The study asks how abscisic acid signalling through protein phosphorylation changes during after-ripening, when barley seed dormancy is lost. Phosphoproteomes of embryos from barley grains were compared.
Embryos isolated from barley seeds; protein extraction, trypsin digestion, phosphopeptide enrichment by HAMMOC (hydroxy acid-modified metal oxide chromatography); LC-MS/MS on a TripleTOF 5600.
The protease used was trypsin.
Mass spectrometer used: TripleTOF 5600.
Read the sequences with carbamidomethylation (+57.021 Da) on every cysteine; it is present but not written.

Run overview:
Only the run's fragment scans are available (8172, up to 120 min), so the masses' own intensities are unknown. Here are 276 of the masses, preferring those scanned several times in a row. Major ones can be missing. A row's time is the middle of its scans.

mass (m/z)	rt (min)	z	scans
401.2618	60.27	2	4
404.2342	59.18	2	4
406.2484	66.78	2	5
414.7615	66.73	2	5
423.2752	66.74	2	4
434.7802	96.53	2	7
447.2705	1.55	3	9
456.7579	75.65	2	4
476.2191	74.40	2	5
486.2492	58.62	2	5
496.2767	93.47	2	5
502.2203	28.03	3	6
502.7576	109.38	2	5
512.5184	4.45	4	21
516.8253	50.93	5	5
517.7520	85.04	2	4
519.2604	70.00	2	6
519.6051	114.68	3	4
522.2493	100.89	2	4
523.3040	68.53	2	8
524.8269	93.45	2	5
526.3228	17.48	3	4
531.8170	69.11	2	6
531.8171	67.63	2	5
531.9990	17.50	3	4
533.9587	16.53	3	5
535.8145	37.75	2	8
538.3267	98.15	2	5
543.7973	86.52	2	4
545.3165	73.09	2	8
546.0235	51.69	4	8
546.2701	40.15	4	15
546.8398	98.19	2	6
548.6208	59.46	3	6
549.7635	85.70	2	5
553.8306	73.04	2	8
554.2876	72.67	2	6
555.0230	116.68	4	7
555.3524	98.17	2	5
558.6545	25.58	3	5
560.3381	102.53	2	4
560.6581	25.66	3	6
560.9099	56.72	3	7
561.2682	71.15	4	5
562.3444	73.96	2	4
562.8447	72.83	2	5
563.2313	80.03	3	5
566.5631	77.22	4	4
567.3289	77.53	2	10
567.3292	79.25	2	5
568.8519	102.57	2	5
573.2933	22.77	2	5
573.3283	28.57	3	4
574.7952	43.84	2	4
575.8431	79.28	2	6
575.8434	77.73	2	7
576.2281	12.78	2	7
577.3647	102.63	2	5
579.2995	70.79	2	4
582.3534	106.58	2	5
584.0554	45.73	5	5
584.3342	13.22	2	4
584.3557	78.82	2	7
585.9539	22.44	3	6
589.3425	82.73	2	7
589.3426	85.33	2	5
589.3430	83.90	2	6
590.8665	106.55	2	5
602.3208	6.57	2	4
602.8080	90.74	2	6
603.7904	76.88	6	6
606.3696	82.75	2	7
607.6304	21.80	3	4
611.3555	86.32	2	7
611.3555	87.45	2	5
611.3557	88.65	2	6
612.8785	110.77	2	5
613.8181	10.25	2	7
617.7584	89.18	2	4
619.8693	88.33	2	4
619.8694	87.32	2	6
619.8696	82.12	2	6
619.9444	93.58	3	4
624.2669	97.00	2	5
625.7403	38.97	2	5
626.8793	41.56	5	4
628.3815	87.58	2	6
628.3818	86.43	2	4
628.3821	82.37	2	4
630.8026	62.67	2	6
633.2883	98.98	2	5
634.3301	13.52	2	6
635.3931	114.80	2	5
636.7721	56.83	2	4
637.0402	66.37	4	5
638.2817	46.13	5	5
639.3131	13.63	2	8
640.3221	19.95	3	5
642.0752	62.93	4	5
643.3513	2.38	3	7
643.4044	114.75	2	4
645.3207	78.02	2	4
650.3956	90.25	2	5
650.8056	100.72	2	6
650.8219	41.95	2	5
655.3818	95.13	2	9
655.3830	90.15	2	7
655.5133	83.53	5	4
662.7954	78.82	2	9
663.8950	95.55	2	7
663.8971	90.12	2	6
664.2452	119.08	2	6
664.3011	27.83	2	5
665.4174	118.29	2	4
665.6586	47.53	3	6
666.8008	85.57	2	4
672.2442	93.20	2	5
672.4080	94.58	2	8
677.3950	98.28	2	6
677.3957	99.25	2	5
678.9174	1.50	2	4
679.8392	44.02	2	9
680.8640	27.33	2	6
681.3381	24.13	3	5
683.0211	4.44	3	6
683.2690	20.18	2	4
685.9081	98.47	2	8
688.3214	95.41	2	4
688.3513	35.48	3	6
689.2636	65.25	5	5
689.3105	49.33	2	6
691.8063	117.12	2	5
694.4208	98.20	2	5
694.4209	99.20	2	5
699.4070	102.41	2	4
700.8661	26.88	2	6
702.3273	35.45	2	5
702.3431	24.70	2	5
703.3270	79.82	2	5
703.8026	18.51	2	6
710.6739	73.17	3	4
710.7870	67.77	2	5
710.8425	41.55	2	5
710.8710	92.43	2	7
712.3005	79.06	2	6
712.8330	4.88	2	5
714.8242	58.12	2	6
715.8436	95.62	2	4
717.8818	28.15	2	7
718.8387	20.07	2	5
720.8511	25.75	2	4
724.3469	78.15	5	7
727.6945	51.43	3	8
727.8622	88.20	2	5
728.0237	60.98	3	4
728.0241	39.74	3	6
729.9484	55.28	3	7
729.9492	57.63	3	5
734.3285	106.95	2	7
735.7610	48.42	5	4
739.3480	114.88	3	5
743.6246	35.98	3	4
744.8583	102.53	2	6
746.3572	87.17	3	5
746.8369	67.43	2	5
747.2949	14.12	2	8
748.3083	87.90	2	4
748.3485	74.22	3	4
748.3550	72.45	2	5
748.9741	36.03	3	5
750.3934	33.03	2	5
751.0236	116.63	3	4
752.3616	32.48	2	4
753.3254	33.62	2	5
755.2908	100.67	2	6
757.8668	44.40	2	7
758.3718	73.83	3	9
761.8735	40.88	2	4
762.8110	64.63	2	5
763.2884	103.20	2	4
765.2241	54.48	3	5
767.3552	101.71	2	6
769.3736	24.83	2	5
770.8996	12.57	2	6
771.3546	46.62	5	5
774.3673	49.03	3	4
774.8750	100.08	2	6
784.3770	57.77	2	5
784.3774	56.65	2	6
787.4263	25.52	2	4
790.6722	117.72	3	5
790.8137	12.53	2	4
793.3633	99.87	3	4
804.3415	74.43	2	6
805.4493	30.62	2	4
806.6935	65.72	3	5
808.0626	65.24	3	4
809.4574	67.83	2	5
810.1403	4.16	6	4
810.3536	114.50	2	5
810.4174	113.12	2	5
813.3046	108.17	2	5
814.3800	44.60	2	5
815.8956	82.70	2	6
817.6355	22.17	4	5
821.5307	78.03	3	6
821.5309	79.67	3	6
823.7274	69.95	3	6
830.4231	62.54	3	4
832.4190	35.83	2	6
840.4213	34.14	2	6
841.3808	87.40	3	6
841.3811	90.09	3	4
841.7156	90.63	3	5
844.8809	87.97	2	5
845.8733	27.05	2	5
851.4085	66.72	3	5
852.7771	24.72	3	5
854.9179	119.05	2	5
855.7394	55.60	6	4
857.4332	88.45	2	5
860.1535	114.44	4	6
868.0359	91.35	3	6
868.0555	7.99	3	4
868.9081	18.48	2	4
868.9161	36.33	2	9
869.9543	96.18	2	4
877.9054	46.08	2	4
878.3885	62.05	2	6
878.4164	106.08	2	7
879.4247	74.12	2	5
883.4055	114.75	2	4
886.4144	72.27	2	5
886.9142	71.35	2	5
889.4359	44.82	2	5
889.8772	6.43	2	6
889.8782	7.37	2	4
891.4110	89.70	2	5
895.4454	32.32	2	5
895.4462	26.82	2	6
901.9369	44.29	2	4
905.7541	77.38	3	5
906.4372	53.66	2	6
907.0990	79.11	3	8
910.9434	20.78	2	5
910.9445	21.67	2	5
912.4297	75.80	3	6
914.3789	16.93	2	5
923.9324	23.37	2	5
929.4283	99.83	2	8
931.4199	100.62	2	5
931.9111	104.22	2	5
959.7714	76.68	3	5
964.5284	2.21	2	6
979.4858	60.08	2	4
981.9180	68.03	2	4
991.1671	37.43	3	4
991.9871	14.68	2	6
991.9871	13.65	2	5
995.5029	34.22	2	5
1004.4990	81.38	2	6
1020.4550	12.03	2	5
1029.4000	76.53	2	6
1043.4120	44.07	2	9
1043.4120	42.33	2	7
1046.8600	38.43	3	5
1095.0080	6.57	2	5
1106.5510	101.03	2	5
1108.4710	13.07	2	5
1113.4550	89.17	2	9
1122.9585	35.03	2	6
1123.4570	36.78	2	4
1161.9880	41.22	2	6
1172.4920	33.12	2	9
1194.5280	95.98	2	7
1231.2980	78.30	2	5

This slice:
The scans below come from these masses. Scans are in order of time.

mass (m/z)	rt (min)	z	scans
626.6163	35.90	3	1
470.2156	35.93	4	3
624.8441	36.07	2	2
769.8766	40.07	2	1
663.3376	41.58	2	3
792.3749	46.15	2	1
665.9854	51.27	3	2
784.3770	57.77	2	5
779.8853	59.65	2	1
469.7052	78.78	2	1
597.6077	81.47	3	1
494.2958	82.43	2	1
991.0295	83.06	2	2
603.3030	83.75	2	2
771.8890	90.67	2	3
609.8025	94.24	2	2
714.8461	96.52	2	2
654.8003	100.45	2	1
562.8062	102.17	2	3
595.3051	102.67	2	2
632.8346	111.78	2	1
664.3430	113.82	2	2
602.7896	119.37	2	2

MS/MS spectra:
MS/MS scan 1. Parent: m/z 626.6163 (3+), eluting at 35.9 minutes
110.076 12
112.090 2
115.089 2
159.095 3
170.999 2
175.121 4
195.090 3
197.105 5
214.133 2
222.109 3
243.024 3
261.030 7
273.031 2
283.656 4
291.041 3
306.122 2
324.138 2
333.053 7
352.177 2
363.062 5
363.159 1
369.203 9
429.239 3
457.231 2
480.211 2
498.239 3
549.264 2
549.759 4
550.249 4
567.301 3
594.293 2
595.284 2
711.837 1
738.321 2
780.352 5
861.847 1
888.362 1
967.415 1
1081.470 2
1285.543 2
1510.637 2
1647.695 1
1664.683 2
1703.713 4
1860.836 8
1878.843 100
Peptide candidates:
1. GRGWHGEGEREEEHGR	probable, 90%
Matched peaks:
y1 175.12
b2-NH3 197.11
b2 214.13
y3-NH3 352.18
y3 369.20
a4 429.24
b4 457.23
y4 498.24
y9^2 549.76
b5 594.29
y6-H2O 738.32
b7 780.35
y9-NH3 1081.47
y14-NH3 1647.70
y14 1664.68
b15 1703.71

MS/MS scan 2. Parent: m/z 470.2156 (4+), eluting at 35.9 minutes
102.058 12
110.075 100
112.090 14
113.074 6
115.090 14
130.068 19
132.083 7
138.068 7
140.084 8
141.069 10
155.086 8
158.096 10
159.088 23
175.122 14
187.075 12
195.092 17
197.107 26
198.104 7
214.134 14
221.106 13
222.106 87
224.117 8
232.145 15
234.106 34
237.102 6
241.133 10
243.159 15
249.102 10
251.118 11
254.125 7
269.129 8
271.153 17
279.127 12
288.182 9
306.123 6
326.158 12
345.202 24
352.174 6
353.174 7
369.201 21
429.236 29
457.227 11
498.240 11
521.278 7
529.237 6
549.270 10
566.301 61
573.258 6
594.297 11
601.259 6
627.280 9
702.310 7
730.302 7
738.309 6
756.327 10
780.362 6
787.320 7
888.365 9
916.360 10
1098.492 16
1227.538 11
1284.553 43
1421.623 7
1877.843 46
The same neutral mass as scan 1, at another charge and at about the same time. Shared peaks include scan 1's b2, b4, b5, b7, y3 and y4.
Peptide candidates:
1. GRGWHGEGEREEEHGR	secure, 99%
Matched peaks:
b2-NH3 197.11
b2 214.13
y2 232.15
a3 243.16
b3-NH3 254.13
b3 271.15
b6^2 326.16
y3-NH3 352.17
y3 369.20
a4 429.24
b4 457.23
y4 498.24
b5 594.30
y5 627.28
y12-H2O^2 702.31
y6-H2O 738.31
y6 756.33
b7 780.36
y9 1098.49
y10 1227.54
y11 1284.55
y12 1421.62
precursor 1877.84

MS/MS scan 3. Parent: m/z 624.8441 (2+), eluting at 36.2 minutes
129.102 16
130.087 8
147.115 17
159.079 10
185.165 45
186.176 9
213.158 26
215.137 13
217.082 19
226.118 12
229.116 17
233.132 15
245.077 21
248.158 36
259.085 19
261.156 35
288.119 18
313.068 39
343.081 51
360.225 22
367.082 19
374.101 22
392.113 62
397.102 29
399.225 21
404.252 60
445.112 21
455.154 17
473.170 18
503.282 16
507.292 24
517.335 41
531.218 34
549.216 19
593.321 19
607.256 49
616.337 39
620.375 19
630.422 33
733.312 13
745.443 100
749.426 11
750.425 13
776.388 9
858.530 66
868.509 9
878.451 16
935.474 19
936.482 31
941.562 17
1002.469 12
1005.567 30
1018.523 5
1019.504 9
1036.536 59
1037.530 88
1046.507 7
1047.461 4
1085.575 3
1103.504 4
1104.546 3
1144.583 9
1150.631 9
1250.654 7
Peptide candidates:
1. VLTGEELFVNK	secure, 99%
Matched peaks:
y1-H2O 129.10
y1-NH3 130.09
y1 147.12
a2 185.17
b2 213.16
y2 261.16
int TGE 288.12
y3 360.23
y4 507.29
precursor-NH3^2 616.34
y5 620.38
y6 749.43
y7 878.45
y8 935.47
y9-H2O 1018.52
y9-NH3 1019.50
y9 1036.54

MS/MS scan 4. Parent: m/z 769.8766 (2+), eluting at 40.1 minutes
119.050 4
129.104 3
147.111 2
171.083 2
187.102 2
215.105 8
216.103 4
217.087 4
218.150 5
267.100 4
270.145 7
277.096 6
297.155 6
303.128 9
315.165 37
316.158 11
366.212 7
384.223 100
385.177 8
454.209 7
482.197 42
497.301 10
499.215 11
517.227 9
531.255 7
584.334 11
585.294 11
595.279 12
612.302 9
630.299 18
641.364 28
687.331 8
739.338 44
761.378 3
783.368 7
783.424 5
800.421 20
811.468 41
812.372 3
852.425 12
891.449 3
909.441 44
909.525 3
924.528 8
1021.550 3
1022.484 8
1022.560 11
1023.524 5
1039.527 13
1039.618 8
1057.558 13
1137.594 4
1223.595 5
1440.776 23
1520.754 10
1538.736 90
Peptide candidates:
1. VDTSNLGIGSLPS(+79.97)AK	secure, 99%
Matched peaks:
y1 147.11
b2 215.11
y2 218.15
int SNL-H2O 297.16
int TSN 303.13
int SNL 315.17
y4-H3PO4 384.22
b4-H2O 385.18
y4 482.20
y5-H3PO4 497.30
b5-H2O 499.22
b5 517.23
y6-H3PO4 584.33
y5 595.28
y12^2 612.30
b6 630.30
y7-H3PO4 641.36
b7 687.33
y7 739.34
precursor-NH3^2 761.38
b8 800.42
y9-H3PO4 811.47
y8 852.43
y9-H2O 891.45
y9 909.44
b11-H2O 1039.53
b11 1057.56
b12-NH3 1137.59
y12 1223.60
precursor 1538.74

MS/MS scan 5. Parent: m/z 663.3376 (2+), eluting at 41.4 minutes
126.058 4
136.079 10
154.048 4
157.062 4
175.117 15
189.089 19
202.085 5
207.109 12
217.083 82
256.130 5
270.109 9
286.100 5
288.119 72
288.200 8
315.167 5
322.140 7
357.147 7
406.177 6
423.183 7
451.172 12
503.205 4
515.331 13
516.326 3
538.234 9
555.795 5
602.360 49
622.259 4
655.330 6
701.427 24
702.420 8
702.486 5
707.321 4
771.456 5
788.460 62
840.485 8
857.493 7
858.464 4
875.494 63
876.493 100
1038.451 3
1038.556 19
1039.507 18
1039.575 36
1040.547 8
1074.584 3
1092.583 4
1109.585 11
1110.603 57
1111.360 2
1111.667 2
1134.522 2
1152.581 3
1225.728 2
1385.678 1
Peptide candidates:
1. SEAYSSVSNLLR	secure, 99%
Matched peaks:
y1 175.12
a2 189.09
b2 217.08
b3-H2O 270.11
b3 288.12
y2 288.20
int SNL 315.17
int AYS 322.14
y4 515.33
y5 602.36
y6 701.43
y7 788.46
y8-H2O 857.49
y8-NH3 858.46
y8 875.49
y9 1038.56
y10-NH3 1092.58
y10 1109.59
b11-NH3 1134.52

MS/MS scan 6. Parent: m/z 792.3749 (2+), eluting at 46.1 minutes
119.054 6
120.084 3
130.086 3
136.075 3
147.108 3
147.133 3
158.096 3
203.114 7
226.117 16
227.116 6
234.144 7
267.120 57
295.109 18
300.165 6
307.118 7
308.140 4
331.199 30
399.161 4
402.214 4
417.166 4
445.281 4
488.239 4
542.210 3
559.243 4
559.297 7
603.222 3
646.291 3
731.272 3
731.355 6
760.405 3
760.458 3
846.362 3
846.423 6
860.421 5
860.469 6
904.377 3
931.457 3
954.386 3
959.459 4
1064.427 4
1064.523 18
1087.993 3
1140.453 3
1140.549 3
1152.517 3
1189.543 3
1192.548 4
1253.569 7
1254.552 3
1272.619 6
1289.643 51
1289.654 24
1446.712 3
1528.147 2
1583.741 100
Peptide candidates:
1. M(+15.99)FPQGFETADLPSK	secure, 99%
Matched peaks:
immonium F 120.08
y1-NH3 130.09
int PQ 226.12
y2 234.14
a2 267.12
b2 295.11
y3 331.20
b5-H2O 559.24
y5 559.30
y8 860.42
b8 954.39
y10 1064.52
b10 1140.45
b11-CH4SO 1189.54
b11 1253.57
y12-NH3 1272.62
y12 1289.64
precursor 1583.74

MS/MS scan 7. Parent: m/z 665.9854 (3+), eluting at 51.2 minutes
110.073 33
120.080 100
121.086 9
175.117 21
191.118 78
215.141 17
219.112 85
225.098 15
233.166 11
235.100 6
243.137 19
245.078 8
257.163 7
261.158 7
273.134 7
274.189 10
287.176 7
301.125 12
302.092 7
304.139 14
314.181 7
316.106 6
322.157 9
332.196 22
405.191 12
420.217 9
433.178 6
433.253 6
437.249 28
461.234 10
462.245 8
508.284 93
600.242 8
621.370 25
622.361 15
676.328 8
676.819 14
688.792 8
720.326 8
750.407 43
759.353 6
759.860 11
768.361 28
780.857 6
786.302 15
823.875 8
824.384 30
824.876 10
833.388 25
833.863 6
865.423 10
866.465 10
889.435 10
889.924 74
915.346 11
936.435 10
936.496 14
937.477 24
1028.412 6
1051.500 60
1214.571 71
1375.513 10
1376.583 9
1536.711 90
Peptide candidates:
1. AFLQ(+0.98)PSHYDADEIAYVR	secure, 98%
Matched peaks:
immonium H 110.07
immonium F 120.08
y1 175.12
a2 191.12
b2 219.11
int SH 225.10
int FL-CO 233.17
int DE 245.08
y2-NH3 257.16
int FL 261.16
y2 274.19
b3-H2O 314.18
b3 332.20
y3-NH3 420.22
y3 437.25
b4 461.23
y4 508.28
int PSHYD 600.24
y5 621.37
y11^2 676.33
y6 750.41
y13-H2O^2 759.35
y13-NH3^2 759.86
y13^2 768.36
y14-H2O^2 823.88
y14-NH3^2 824.38
y15^2 889.44
y8 936.50
y9 1051.50
y10 1214.57

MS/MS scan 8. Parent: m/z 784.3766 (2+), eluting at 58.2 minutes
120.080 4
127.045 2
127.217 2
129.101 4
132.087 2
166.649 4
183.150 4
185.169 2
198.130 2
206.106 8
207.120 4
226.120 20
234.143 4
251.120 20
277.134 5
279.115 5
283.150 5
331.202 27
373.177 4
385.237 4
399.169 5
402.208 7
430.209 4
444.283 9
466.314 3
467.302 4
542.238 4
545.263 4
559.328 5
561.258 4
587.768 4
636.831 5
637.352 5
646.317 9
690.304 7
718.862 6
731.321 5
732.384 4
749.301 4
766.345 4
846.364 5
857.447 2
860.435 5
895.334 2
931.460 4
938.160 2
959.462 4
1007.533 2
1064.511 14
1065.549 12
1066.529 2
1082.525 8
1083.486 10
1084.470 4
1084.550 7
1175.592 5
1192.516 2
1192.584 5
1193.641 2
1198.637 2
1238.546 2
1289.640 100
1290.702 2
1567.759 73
Relative to scan 6, this peptide measures about 16.00 Da lighter. Shared peaks include scan 6's y2, y3, y8, y10 and y12. Moved by the same mass: that scan's b2 to 279.12.
Peptide candidates:
1. MFPQGFETADLPSK	secure, 99%
Matched peaks:
immonium F 120.08
y1-H2O 129.10
int PQ 226.12
y2 234.14
a2 251.12
b2 279.12
y3 331.20
int FPQG 430.21
y4 444.28
b5 561.26
b6-H2O 690.30
y13^2 718.86
y8 860.44
y10 1064.51
y11 1192.58
y12 1289.64

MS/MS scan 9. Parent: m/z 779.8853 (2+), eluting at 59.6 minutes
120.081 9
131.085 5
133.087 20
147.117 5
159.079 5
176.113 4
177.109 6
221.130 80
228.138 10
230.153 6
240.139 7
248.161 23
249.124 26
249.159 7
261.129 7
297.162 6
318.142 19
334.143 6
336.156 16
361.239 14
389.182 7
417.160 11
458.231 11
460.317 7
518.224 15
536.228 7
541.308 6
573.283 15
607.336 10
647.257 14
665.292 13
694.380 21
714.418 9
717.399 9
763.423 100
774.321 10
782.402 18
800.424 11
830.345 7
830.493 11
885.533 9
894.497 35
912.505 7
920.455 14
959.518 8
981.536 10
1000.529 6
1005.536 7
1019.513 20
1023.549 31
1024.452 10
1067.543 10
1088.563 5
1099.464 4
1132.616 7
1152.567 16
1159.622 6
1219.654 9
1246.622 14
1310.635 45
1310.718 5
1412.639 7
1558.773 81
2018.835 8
Peptide candidates:
1. TFSAEEISSM(+15.99)VLTK	secure, 99%
Matched peaks:
immonium F 120.08
a2 221.13
y2-H2O 230.15
y2 248.16
b2 249.12
b3-H2O 318.14
int SM(+15.99)V 334.14
b3 336.16
y3 361.24
b4-H2O 389.18
int SAEE 417.16
y4 460.32
b5-H2O 518.22
b5 536.23
b6-H2O 647.26
y6 694.38
y8-CH4SO 830.49
y8 894.50
y9-H2O 1005.54
y9 1023.55
b10 1099.46
y10 1152.57
y11-CH4SO 1159.62
y12 1310.64
b13 1412.64
precursor 1558.77

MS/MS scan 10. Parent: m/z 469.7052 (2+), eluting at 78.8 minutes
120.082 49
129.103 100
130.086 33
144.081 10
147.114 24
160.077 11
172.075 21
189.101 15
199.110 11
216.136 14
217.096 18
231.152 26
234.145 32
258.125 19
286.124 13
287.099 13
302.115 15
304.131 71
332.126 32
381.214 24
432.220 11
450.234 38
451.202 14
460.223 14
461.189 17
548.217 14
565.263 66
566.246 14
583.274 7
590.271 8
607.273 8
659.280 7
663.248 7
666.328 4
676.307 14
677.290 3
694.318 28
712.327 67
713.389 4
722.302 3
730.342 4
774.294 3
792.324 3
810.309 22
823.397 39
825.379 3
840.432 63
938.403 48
Peptide candidates:
1. KFDS(+79.97)FSK	secure, 98%
Matched peaks:
immonium F 120.08
y1-H2O 129.10
y1-NH3 130.09
y1 147.11
y2-H2O 216.14
y2 234.15
y5^2 332.13
y3 381.21
y4-H3PO4 450.23
b4-H3PO4 460.22
precursor-NH3^2 461.19
y4 548.22
y5-H3PO4 565.26
y5 663.25
b6-H3PO4 694.32
y6-H3PO4 712.33
b6-H2O 774.29
y6 810.31
precursor 938.40

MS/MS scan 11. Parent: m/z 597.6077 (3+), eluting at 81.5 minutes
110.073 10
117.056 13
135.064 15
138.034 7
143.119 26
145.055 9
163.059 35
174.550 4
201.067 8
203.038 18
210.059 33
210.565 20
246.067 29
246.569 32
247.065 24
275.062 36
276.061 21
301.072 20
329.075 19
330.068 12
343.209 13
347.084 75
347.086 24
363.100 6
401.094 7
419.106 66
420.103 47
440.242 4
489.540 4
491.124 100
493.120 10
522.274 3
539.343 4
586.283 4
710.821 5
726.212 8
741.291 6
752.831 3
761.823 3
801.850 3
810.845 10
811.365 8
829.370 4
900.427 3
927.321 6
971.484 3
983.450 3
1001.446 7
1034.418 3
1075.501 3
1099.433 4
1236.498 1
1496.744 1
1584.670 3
Peptide candidates:
1. AVEAALHTAGEGSSS(+79.97)PAR	uncertain, 60%
2. AVEAALHTAGEGSS(+79.97)SPAR	outside chance, 15%
3. AVEAALHTAGEGS(+79.97)SSPAR	outside chance, 15%
Localization is not certain.
Matched peaks for the first candidate:
immonium H 110.07
a2 143.12
y3 343.21
y14^2 710.82
y7 741.29
y16-H2O^2 801.85
y16^2 810.85
y9-H3PO4 829.37
y10-H3PO4 900.43
y11-H3PO4 1001.45
y11 1099.43
y12 1236.50

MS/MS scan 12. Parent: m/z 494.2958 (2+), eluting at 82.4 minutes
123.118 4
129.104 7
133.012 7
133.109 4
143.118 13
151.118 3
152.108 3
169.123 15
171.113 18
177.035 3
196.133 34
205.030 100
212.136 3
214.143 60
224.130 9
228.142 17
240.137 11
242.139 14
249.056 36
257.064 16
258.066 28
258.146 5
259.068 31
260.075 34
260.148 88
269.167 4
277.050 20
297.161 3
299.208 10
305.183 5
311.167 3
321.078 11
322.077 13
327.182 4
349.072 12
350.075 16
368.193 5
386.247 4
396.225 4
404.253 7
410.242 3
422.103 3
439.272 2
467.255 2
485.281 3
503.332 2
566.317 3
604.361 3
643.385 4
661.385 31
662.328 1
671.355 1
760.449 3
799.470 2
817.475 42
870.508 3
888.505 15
Peptide candidates:
1. VAGVGTVVASK	secure, 99%
Matched peaks:
a2 143.12
b2 171.11
y3 305.18
y4-H2O 386.25
y4 404.25
b6-H2O 467.26
b6 485.28
y6 604.36
y7-H2O 643.39
y7 661.39
y8 760.45
y9-H2O 799.47
y9 817.48
y10-H2O 870.51
y10 888.51

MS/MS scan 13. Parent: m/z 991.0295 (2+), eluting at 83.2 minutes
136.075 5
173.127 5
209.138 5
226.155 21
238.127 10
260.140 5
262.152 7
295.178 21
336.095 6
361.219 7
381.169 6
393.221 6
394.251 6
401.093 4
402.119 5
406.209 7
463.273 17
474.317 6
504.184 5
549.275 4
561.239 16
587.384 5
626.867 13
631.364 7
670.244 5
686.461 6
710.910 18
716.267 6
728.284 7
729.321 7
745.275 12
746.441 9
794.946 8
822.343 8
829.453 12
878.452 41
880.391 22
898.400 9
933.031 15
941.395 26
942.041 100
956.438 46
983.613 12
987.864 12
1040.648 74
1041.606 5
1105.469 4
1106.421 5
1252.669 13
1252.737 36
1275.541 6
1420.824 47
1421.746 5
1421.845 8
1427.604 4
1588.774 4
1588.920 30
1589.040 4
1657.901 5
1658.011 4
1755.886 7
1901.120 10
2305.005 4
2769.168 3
Peptide candidates:
1. KPS(+79.97)PAPAPDGPSLVLLVSR	probable, 95%
Matched peaks:
b2 226.16
y2 262.15
b3-H3PO4 295.18
int S(+79.97)PA 336.10
y3 361.22
b5-H3PO4 463.27
b5 561.24
y5 587.38
y12^2 626.87
b7-H3PO4 631.36
y6 686.46
y14^2 710.91
b7 729.32
y15^2 746.44
y16^2 794.95
y17-H3PO4^2 829.45
y17^2 878.45
b9 941.40
precursor-H3PO4^2 942.04
y9 983.61
y10 1040.65
y12 1252.74
y14 1420.82
y16 1588.92
y17-H3PO4 1657.90
y17 1755.89

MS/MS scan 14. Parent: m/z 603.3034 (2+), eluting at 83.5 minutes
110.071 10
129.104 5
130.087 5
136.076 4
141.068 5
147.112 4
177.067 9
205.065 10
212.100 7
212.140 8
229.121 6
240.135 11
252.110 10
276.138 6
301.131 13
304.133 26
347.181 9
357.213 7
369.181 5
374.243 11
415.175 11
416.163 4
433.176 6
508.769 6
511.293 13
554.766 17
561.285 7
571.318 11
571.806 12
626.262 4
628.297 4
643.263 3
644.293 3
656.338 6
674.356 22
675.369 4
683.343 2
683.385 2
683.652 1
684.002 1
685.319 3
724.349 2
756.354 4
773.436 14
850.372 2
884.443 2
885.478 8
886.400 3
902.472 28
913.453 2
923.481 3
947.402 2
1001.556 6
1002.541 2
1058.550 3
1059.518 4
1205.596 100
Peptide candidates:
1. M(+15.99)GVEVYHNLK	secure, 99%
Matched peaks:
immonium H 110.07
y1-H2O 129.10
y1-NH3 130.09
immonium Y 136.08
y1 147.11
a2 177.07
b2 205.07
b3-CH4SO 240.14
a3 276.14
b3 304.13
y3-NH3 357.21
y3 374.24
int YHN 415.18
b4 433.18
y4 511.29
y5 674.36
y6 773.44
y7 902.47
y8 1001.56
y9 1058.55
precursor 1205.60

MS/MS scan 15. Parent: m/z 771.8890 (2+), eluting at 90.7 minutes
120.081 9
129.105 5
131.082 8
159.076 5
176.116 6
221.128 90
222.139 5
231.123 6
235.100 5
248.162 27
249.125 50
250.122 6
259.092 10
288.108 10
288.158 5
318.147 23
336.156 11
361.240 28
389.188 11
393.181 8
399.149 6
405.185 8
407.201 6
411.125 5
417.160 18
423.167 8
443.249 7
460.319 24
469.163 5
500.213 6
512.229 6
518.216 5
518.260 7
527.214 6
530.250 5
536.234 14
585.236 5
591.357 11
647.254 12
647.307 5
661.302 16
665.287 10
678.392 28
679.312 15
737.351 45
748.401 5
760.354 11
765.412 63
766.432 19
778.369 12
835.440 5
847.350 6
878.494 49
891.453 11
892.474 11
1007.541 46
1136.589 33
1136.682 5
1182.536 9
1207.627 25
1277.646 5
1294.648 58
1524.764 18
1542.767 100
Compared with scan 9, the neutral mass is about 15.99 Da lighter. Recurring here: scan 9's b2, b3, b5, y2, y3 and y4. Shifted by that mass: that scan's y6 to 678.39, y8 to 878.49, y9 to 1007.54, y10 to 1136.59, y12 to 1294.65.
Peptide candidates:
1. TFSAEEISSMVLTK	secure, 99%
Matched peaks:
immonium F 120.08
int SA-CO 131.08
int SA 159.08
a2 221.13
y2 248.16
b2 249.13
int EE 259.09
int ISS 288.16
b3-H2O 318.15
b3 336.16
y3 361.24
b4-H2O 389.19
int SAEE 417.16
y4 460.32
b5-H2O 518.22
b5 536.23
y5 591.36
b6 665.29
y6 678.39
y7-NH3 748.40
b7-H2O 760.35
y7 765.41
b7 778.37
y8 878.49
y9 1007.54
y10 1136.59
b11 1182.54
y11 1207.63
y12-NH3 1277.65
y12 1294.65
precursor 1542.77

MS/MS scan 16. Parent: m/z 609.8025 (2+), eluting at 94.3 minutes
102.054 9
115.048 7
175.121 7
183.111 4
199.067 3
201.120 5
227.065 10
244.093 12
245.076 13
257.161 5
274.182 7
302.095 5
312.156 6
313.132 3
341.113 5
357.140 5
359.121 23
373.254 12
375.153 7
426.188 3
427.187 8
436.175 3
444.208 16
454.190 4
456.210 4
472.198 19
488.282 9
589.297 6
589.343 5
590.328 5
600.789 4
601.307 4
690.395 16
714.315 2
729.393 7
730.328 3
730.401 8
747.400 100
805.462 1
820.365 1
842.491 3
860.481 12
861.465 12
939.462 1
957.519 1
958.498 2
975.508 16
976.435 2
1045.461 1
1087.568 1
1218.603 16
Peptide candidates:
1. GGEDIGTTDVVR	secure, 99%
Matched peaks:
immonium E 102.05
b2 115.05
y1 175.12
int ED-H2O 227.07
b3 244.09
int ED 245.08
y2-NH3 257.16
y2 274.18
int GED 302.10
b4-H2O 341.11
b4 359.12
y3 373.25
int GTTD 375.15
a5 444.21
b5-H2O 454.19
b5 472.20
y4 488.28
precursor-H2O^2 600.79
y7-H2O 729.39
y7 747.40
y8 860.48
y9-NH3 958.50
y9 975.51

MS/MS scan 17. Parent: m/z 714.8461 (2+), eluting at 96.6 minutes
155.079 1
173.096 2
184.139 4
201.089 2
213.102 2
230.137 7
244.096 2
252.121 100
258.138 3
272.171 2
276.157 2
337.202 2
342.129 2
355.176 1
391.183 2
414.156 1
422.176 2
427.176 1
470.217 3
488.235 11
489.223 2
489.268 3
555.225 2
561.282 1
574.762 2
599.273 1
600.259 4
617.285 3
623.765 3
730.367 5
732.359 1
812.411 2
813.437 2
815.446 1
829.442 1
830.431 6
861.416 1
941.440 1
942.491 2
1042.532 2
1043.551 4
Peptide candidates:
1. AEGEGGVVIEPDEK	secure, 99%
Matched peaks:
b2 201.09
y2 276.16
int EPD 342.13
y3 391.18
y4-H2O 470.22
y4 488.24
y5-H2O 599.27
b7 600.26
y5 617.29
y6 730.37
b9 812.41
y7 829.44
b10 941.44
y10 1042.53

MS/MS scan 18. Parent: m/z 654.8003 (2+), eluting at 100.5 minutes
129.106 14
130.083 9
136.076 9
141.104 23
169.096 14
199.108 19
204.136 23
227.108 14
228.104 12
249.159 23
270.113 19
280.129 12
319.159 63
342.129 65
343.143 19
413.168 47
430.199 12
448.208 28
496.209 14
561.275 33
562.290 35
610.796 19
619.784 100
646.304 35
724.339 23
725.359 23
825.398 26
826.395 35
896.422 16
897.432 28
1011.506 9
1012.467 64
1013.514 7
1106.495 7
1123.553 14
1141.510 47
Peptide candidates:
1. APEDATYLEDGK	secure, 99%
Matched peaks:
immonium Y 136.08
a2 141.10
b2 169.10
y2 204.14
b3-H2O 280.13
y3 319.16
int PED 342.13
b4 413.17
y4-H2O 430.20
y4 448.21
y6 724.34
y7 825.40
y8 896.42

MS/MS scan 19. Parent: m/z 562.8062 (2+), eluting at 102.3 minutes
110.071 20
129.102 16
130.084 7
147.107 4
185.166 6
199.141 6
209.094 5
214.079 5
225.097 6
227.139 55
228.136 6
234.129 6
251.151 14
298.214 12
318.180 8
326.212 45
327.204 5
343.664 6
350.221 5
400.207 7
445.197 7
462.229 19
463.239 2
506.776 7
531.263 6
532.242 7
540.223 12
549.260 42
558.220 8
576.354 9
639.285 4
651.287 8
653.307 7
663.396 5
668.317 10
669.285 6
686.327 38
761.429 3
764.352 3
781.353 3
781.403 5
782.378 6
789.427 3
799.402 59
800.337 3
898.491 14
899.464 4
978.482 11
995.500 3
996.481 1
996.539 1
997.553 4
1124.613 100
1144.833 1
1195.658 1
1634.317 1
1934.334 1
Peptide candidates:
1. (+42.01)-ALVLHSGSGNK	secure, 99%
Matched peaks:
immonium H 110.07
y1-H2O 129.10
y1-NH3 130.08
a2 199.14
int HS 225.10
b2 227.14
int LH 251.15
a3 298.21
y3 318.18
b3 326.21
y7^2 343.66
int VLH 350.22
y8^2 400.21
y5-NH3 445.20
y5 462.23
y6-H2O 531.26
y6-NH3 532.24
y6 549.26
b5 576.35
y7-H2O 668.32
y7-NH3 669.29
y7 686.33
y8-H2O 781.40
y8-NH3 782.38
b8-H2O 789.43
y8 799.40
y9 898.49
b10 978.48
precursor 1124.61

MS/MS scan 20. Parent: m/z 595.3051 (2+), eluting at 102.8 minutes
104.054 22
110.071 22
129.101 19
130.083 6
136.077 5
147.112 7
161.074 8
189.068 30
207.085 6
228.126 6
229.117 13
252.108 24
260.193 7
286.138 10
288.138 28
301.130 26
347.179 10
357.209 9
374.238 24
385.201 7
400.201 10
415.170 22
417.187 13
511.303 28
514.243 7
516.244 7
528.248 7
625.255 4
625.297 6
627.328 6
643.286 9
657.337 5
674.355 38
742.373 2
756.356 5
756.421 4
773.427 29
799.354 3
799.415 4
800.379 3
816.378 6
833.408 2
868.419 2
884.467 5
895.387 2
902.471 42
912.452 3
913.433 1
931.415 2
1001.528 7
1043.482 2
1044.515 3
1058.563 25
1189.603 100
Relative to scan 14, this peptide measures about 16.00 Da lighter. Recurring here: that scan's y1, y3, y4, y5, y6, y7 and y9. Moved by the same mass: that scan's b2 to 189.07, b3 to 288.14, b4 to 417.19.
Peptide candidates:
1. MGVEVYHNLK	secure, 99%
Matched peaks:
immonium M 104.05
immonium H 110.07
y1-H2O 129.10
immonium Y 136.08
y1 147.11
a2 161.07
b2 189.07
int VE 229.12
int HN 252.11
y2 260.19
int GVE 286.14
b3 288.14
int YH 301.13
y3-NH3 357.21
y3 374.24
int YHN 415.17
b4 417.19
y4 511.30
b5 516.24
y5-NH3 657.34
y5 674.36
y6 773.43
b7 816.38
y7-H2O 884.47
y7 902.47
y8 1001.53
b9 1043.48
y9 1058.56
precursor 1189.60

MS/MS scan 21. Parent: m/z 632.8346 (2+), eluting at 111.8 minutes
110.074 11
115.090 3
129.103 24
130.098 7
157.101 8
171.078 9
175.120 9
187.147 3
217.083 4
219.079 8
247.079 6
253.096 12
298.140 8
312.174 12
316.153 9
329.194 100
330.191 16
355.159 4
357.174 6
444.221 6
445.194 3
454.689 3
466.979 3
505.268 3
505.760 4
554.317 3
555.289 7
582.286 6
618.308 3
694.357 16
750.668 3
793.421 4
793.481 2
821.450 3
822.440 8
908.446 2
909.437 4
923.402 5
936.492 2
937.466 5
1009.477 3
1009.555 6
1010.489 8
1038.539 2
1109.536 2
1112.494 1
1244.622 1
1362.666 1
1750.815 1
Peptide candidates:
1. GVVTDVIHDPGR	secure, 99%
Matched peaks:
a2 129.10
y1 175.12
int TD 217.08
int VTD-H2O 298.14
int VTD 316.15
y3 329.19
y4 444.22
y6 694.36
y7 793.42
b8 821.45
y8 908.45
b9 936.49

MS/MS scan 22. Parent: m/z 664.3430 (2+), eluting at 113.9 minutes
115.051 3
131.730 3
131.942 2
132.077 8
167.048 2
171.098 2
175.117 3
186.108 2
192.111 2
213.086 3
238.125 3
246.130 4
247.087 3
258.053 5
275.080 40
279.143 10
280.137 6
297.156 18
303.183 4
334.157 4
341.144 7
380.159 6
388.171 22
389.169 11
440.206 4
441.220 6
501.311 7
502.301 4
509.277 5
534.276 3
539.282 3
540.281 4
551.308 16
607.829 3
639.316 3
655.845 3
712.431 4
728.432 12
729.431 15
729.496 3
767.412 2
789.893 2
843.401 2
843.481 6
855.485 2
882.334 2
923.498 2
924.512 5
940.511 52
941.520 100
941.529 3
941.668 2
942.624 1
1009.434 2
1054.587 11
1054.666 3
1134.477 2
Peptide candidates:
1. NCIPDQVVVQR	uncertain, 50%
2. NCLPDQVVVQR	uncertain, 50%
The I/L forms fit the peaks equally well.
Matched peaks for the first candidate:
y1 175.12
a2 247.09
b2-NH3 258.05
b2 275.08
y2 303.18
int PDQ 341.14
b3 388.17
y4 501.31
int PDQVV 539.28
y6 728.43
y7 843.48
y8-NH3 923.50
y8 940.51

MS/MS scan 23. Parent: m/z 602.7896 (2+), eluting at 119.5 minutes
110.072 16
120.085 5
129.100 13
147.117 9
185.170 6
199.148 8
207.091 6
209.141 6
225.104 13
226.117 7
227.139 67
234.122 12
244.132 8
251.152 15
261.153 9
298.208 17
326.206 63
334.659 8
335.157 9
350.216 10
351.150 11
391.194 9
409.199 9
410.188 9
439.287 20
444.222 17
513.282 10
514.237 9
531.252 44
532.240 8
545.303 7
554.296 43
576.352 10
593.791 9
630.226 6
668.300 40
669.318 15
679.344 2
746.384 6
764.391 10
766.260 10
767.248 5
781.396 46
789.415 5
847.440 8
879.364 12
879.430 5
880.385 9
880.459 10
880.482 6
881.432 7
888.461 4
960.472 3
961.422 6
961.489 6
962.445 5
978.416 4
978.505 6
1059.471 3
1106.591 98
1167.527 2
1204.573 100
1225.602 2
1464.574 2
Compared with scan 19, the neutral mass is about 79.97 Da heavier. Recurring here: scan 19's b2, b3 and b5. Moved by the same mass: that scan's y8 to 879.36.
Peptide candidates:
1. (+42.01)-ALVLHSGS(+79.97)GNK	uncertain, 55%
2. (+42.01)-ALVLHS(+79.97)GSGNK	uncertain, 45%
Localization is not certain.
Matched peaks for the first candidate:
immonium H 110.07
y1-H2O 129.10
b2 227.14
y2-NH3 244.13
y2 261.15
a3 298.21
b3 326.21
y7-H3PO4^2 334.66
int VLH 350.22
y8-H3PO4^2 391.19
b4 439.29
y5-H3PO4 444.22
y6-H3PO4 531.25
b5 576.35
precursor-H2O^2 593.79
y7-H3PO4 668.30
y8-H3PO4 781.40
b8-H3PO4 789.42
y8 879.36
y9-H3PO4 880.46
b10-H3PO4 960.47
y9-NH3 961.42
y9 978.42
precursor 1204.57

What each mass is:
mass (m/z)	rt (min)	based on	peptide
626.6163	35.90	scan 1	GRGWHGEGEREEEHGR
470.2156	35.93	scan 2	GRGWHGEGEREEEHGR
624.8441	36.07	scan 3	VLTGEELFVNK
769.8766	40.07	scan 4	VDTSNLGIGSLPS(+79.97)AK
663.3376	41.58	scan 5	SEAYSSVSNLLR
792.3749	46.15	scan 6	M(+15.99)FPQGFETADLPSK
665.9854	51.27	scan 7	AFLQ(+0.98)PSHYDADEIAYVR
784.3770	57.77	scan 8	MFPQGFETADLPSK
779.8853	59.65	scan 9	TFSAEEISSM(+15.99)VLTK
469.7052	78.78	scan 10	KFDS(+79.97)FSK
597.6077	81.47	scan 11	AVEAALHTAGEGSSS(+79.97)PAR (site uncertain)
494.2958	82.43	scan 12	VAGVGTVVASK
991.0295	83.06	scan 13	KPS(+79.97)PAPAPDGPSLVLLVSR
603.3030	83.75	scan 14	M(+15.99)GVEVYHNLK
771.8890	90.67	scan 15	TFSAEEISSMVLTK
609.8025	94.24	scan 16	GGEDIGTTDVVR
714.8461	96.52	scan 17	AEGEGGVVIEPDEK
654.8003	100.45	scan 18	APEDATYLEDGK
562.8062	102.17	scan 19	(+42.01)-ALVLHSGSGNK
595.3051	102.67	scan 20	MGVEVYHNLK
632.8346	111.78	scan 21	GVVTDVIHDPGR
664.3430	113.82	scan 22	NCIPDQVVVQR (I or L uncertain)
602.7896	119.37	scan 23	(+42.01)-ALVLHSGS(+79.97)GNK (site uncertain)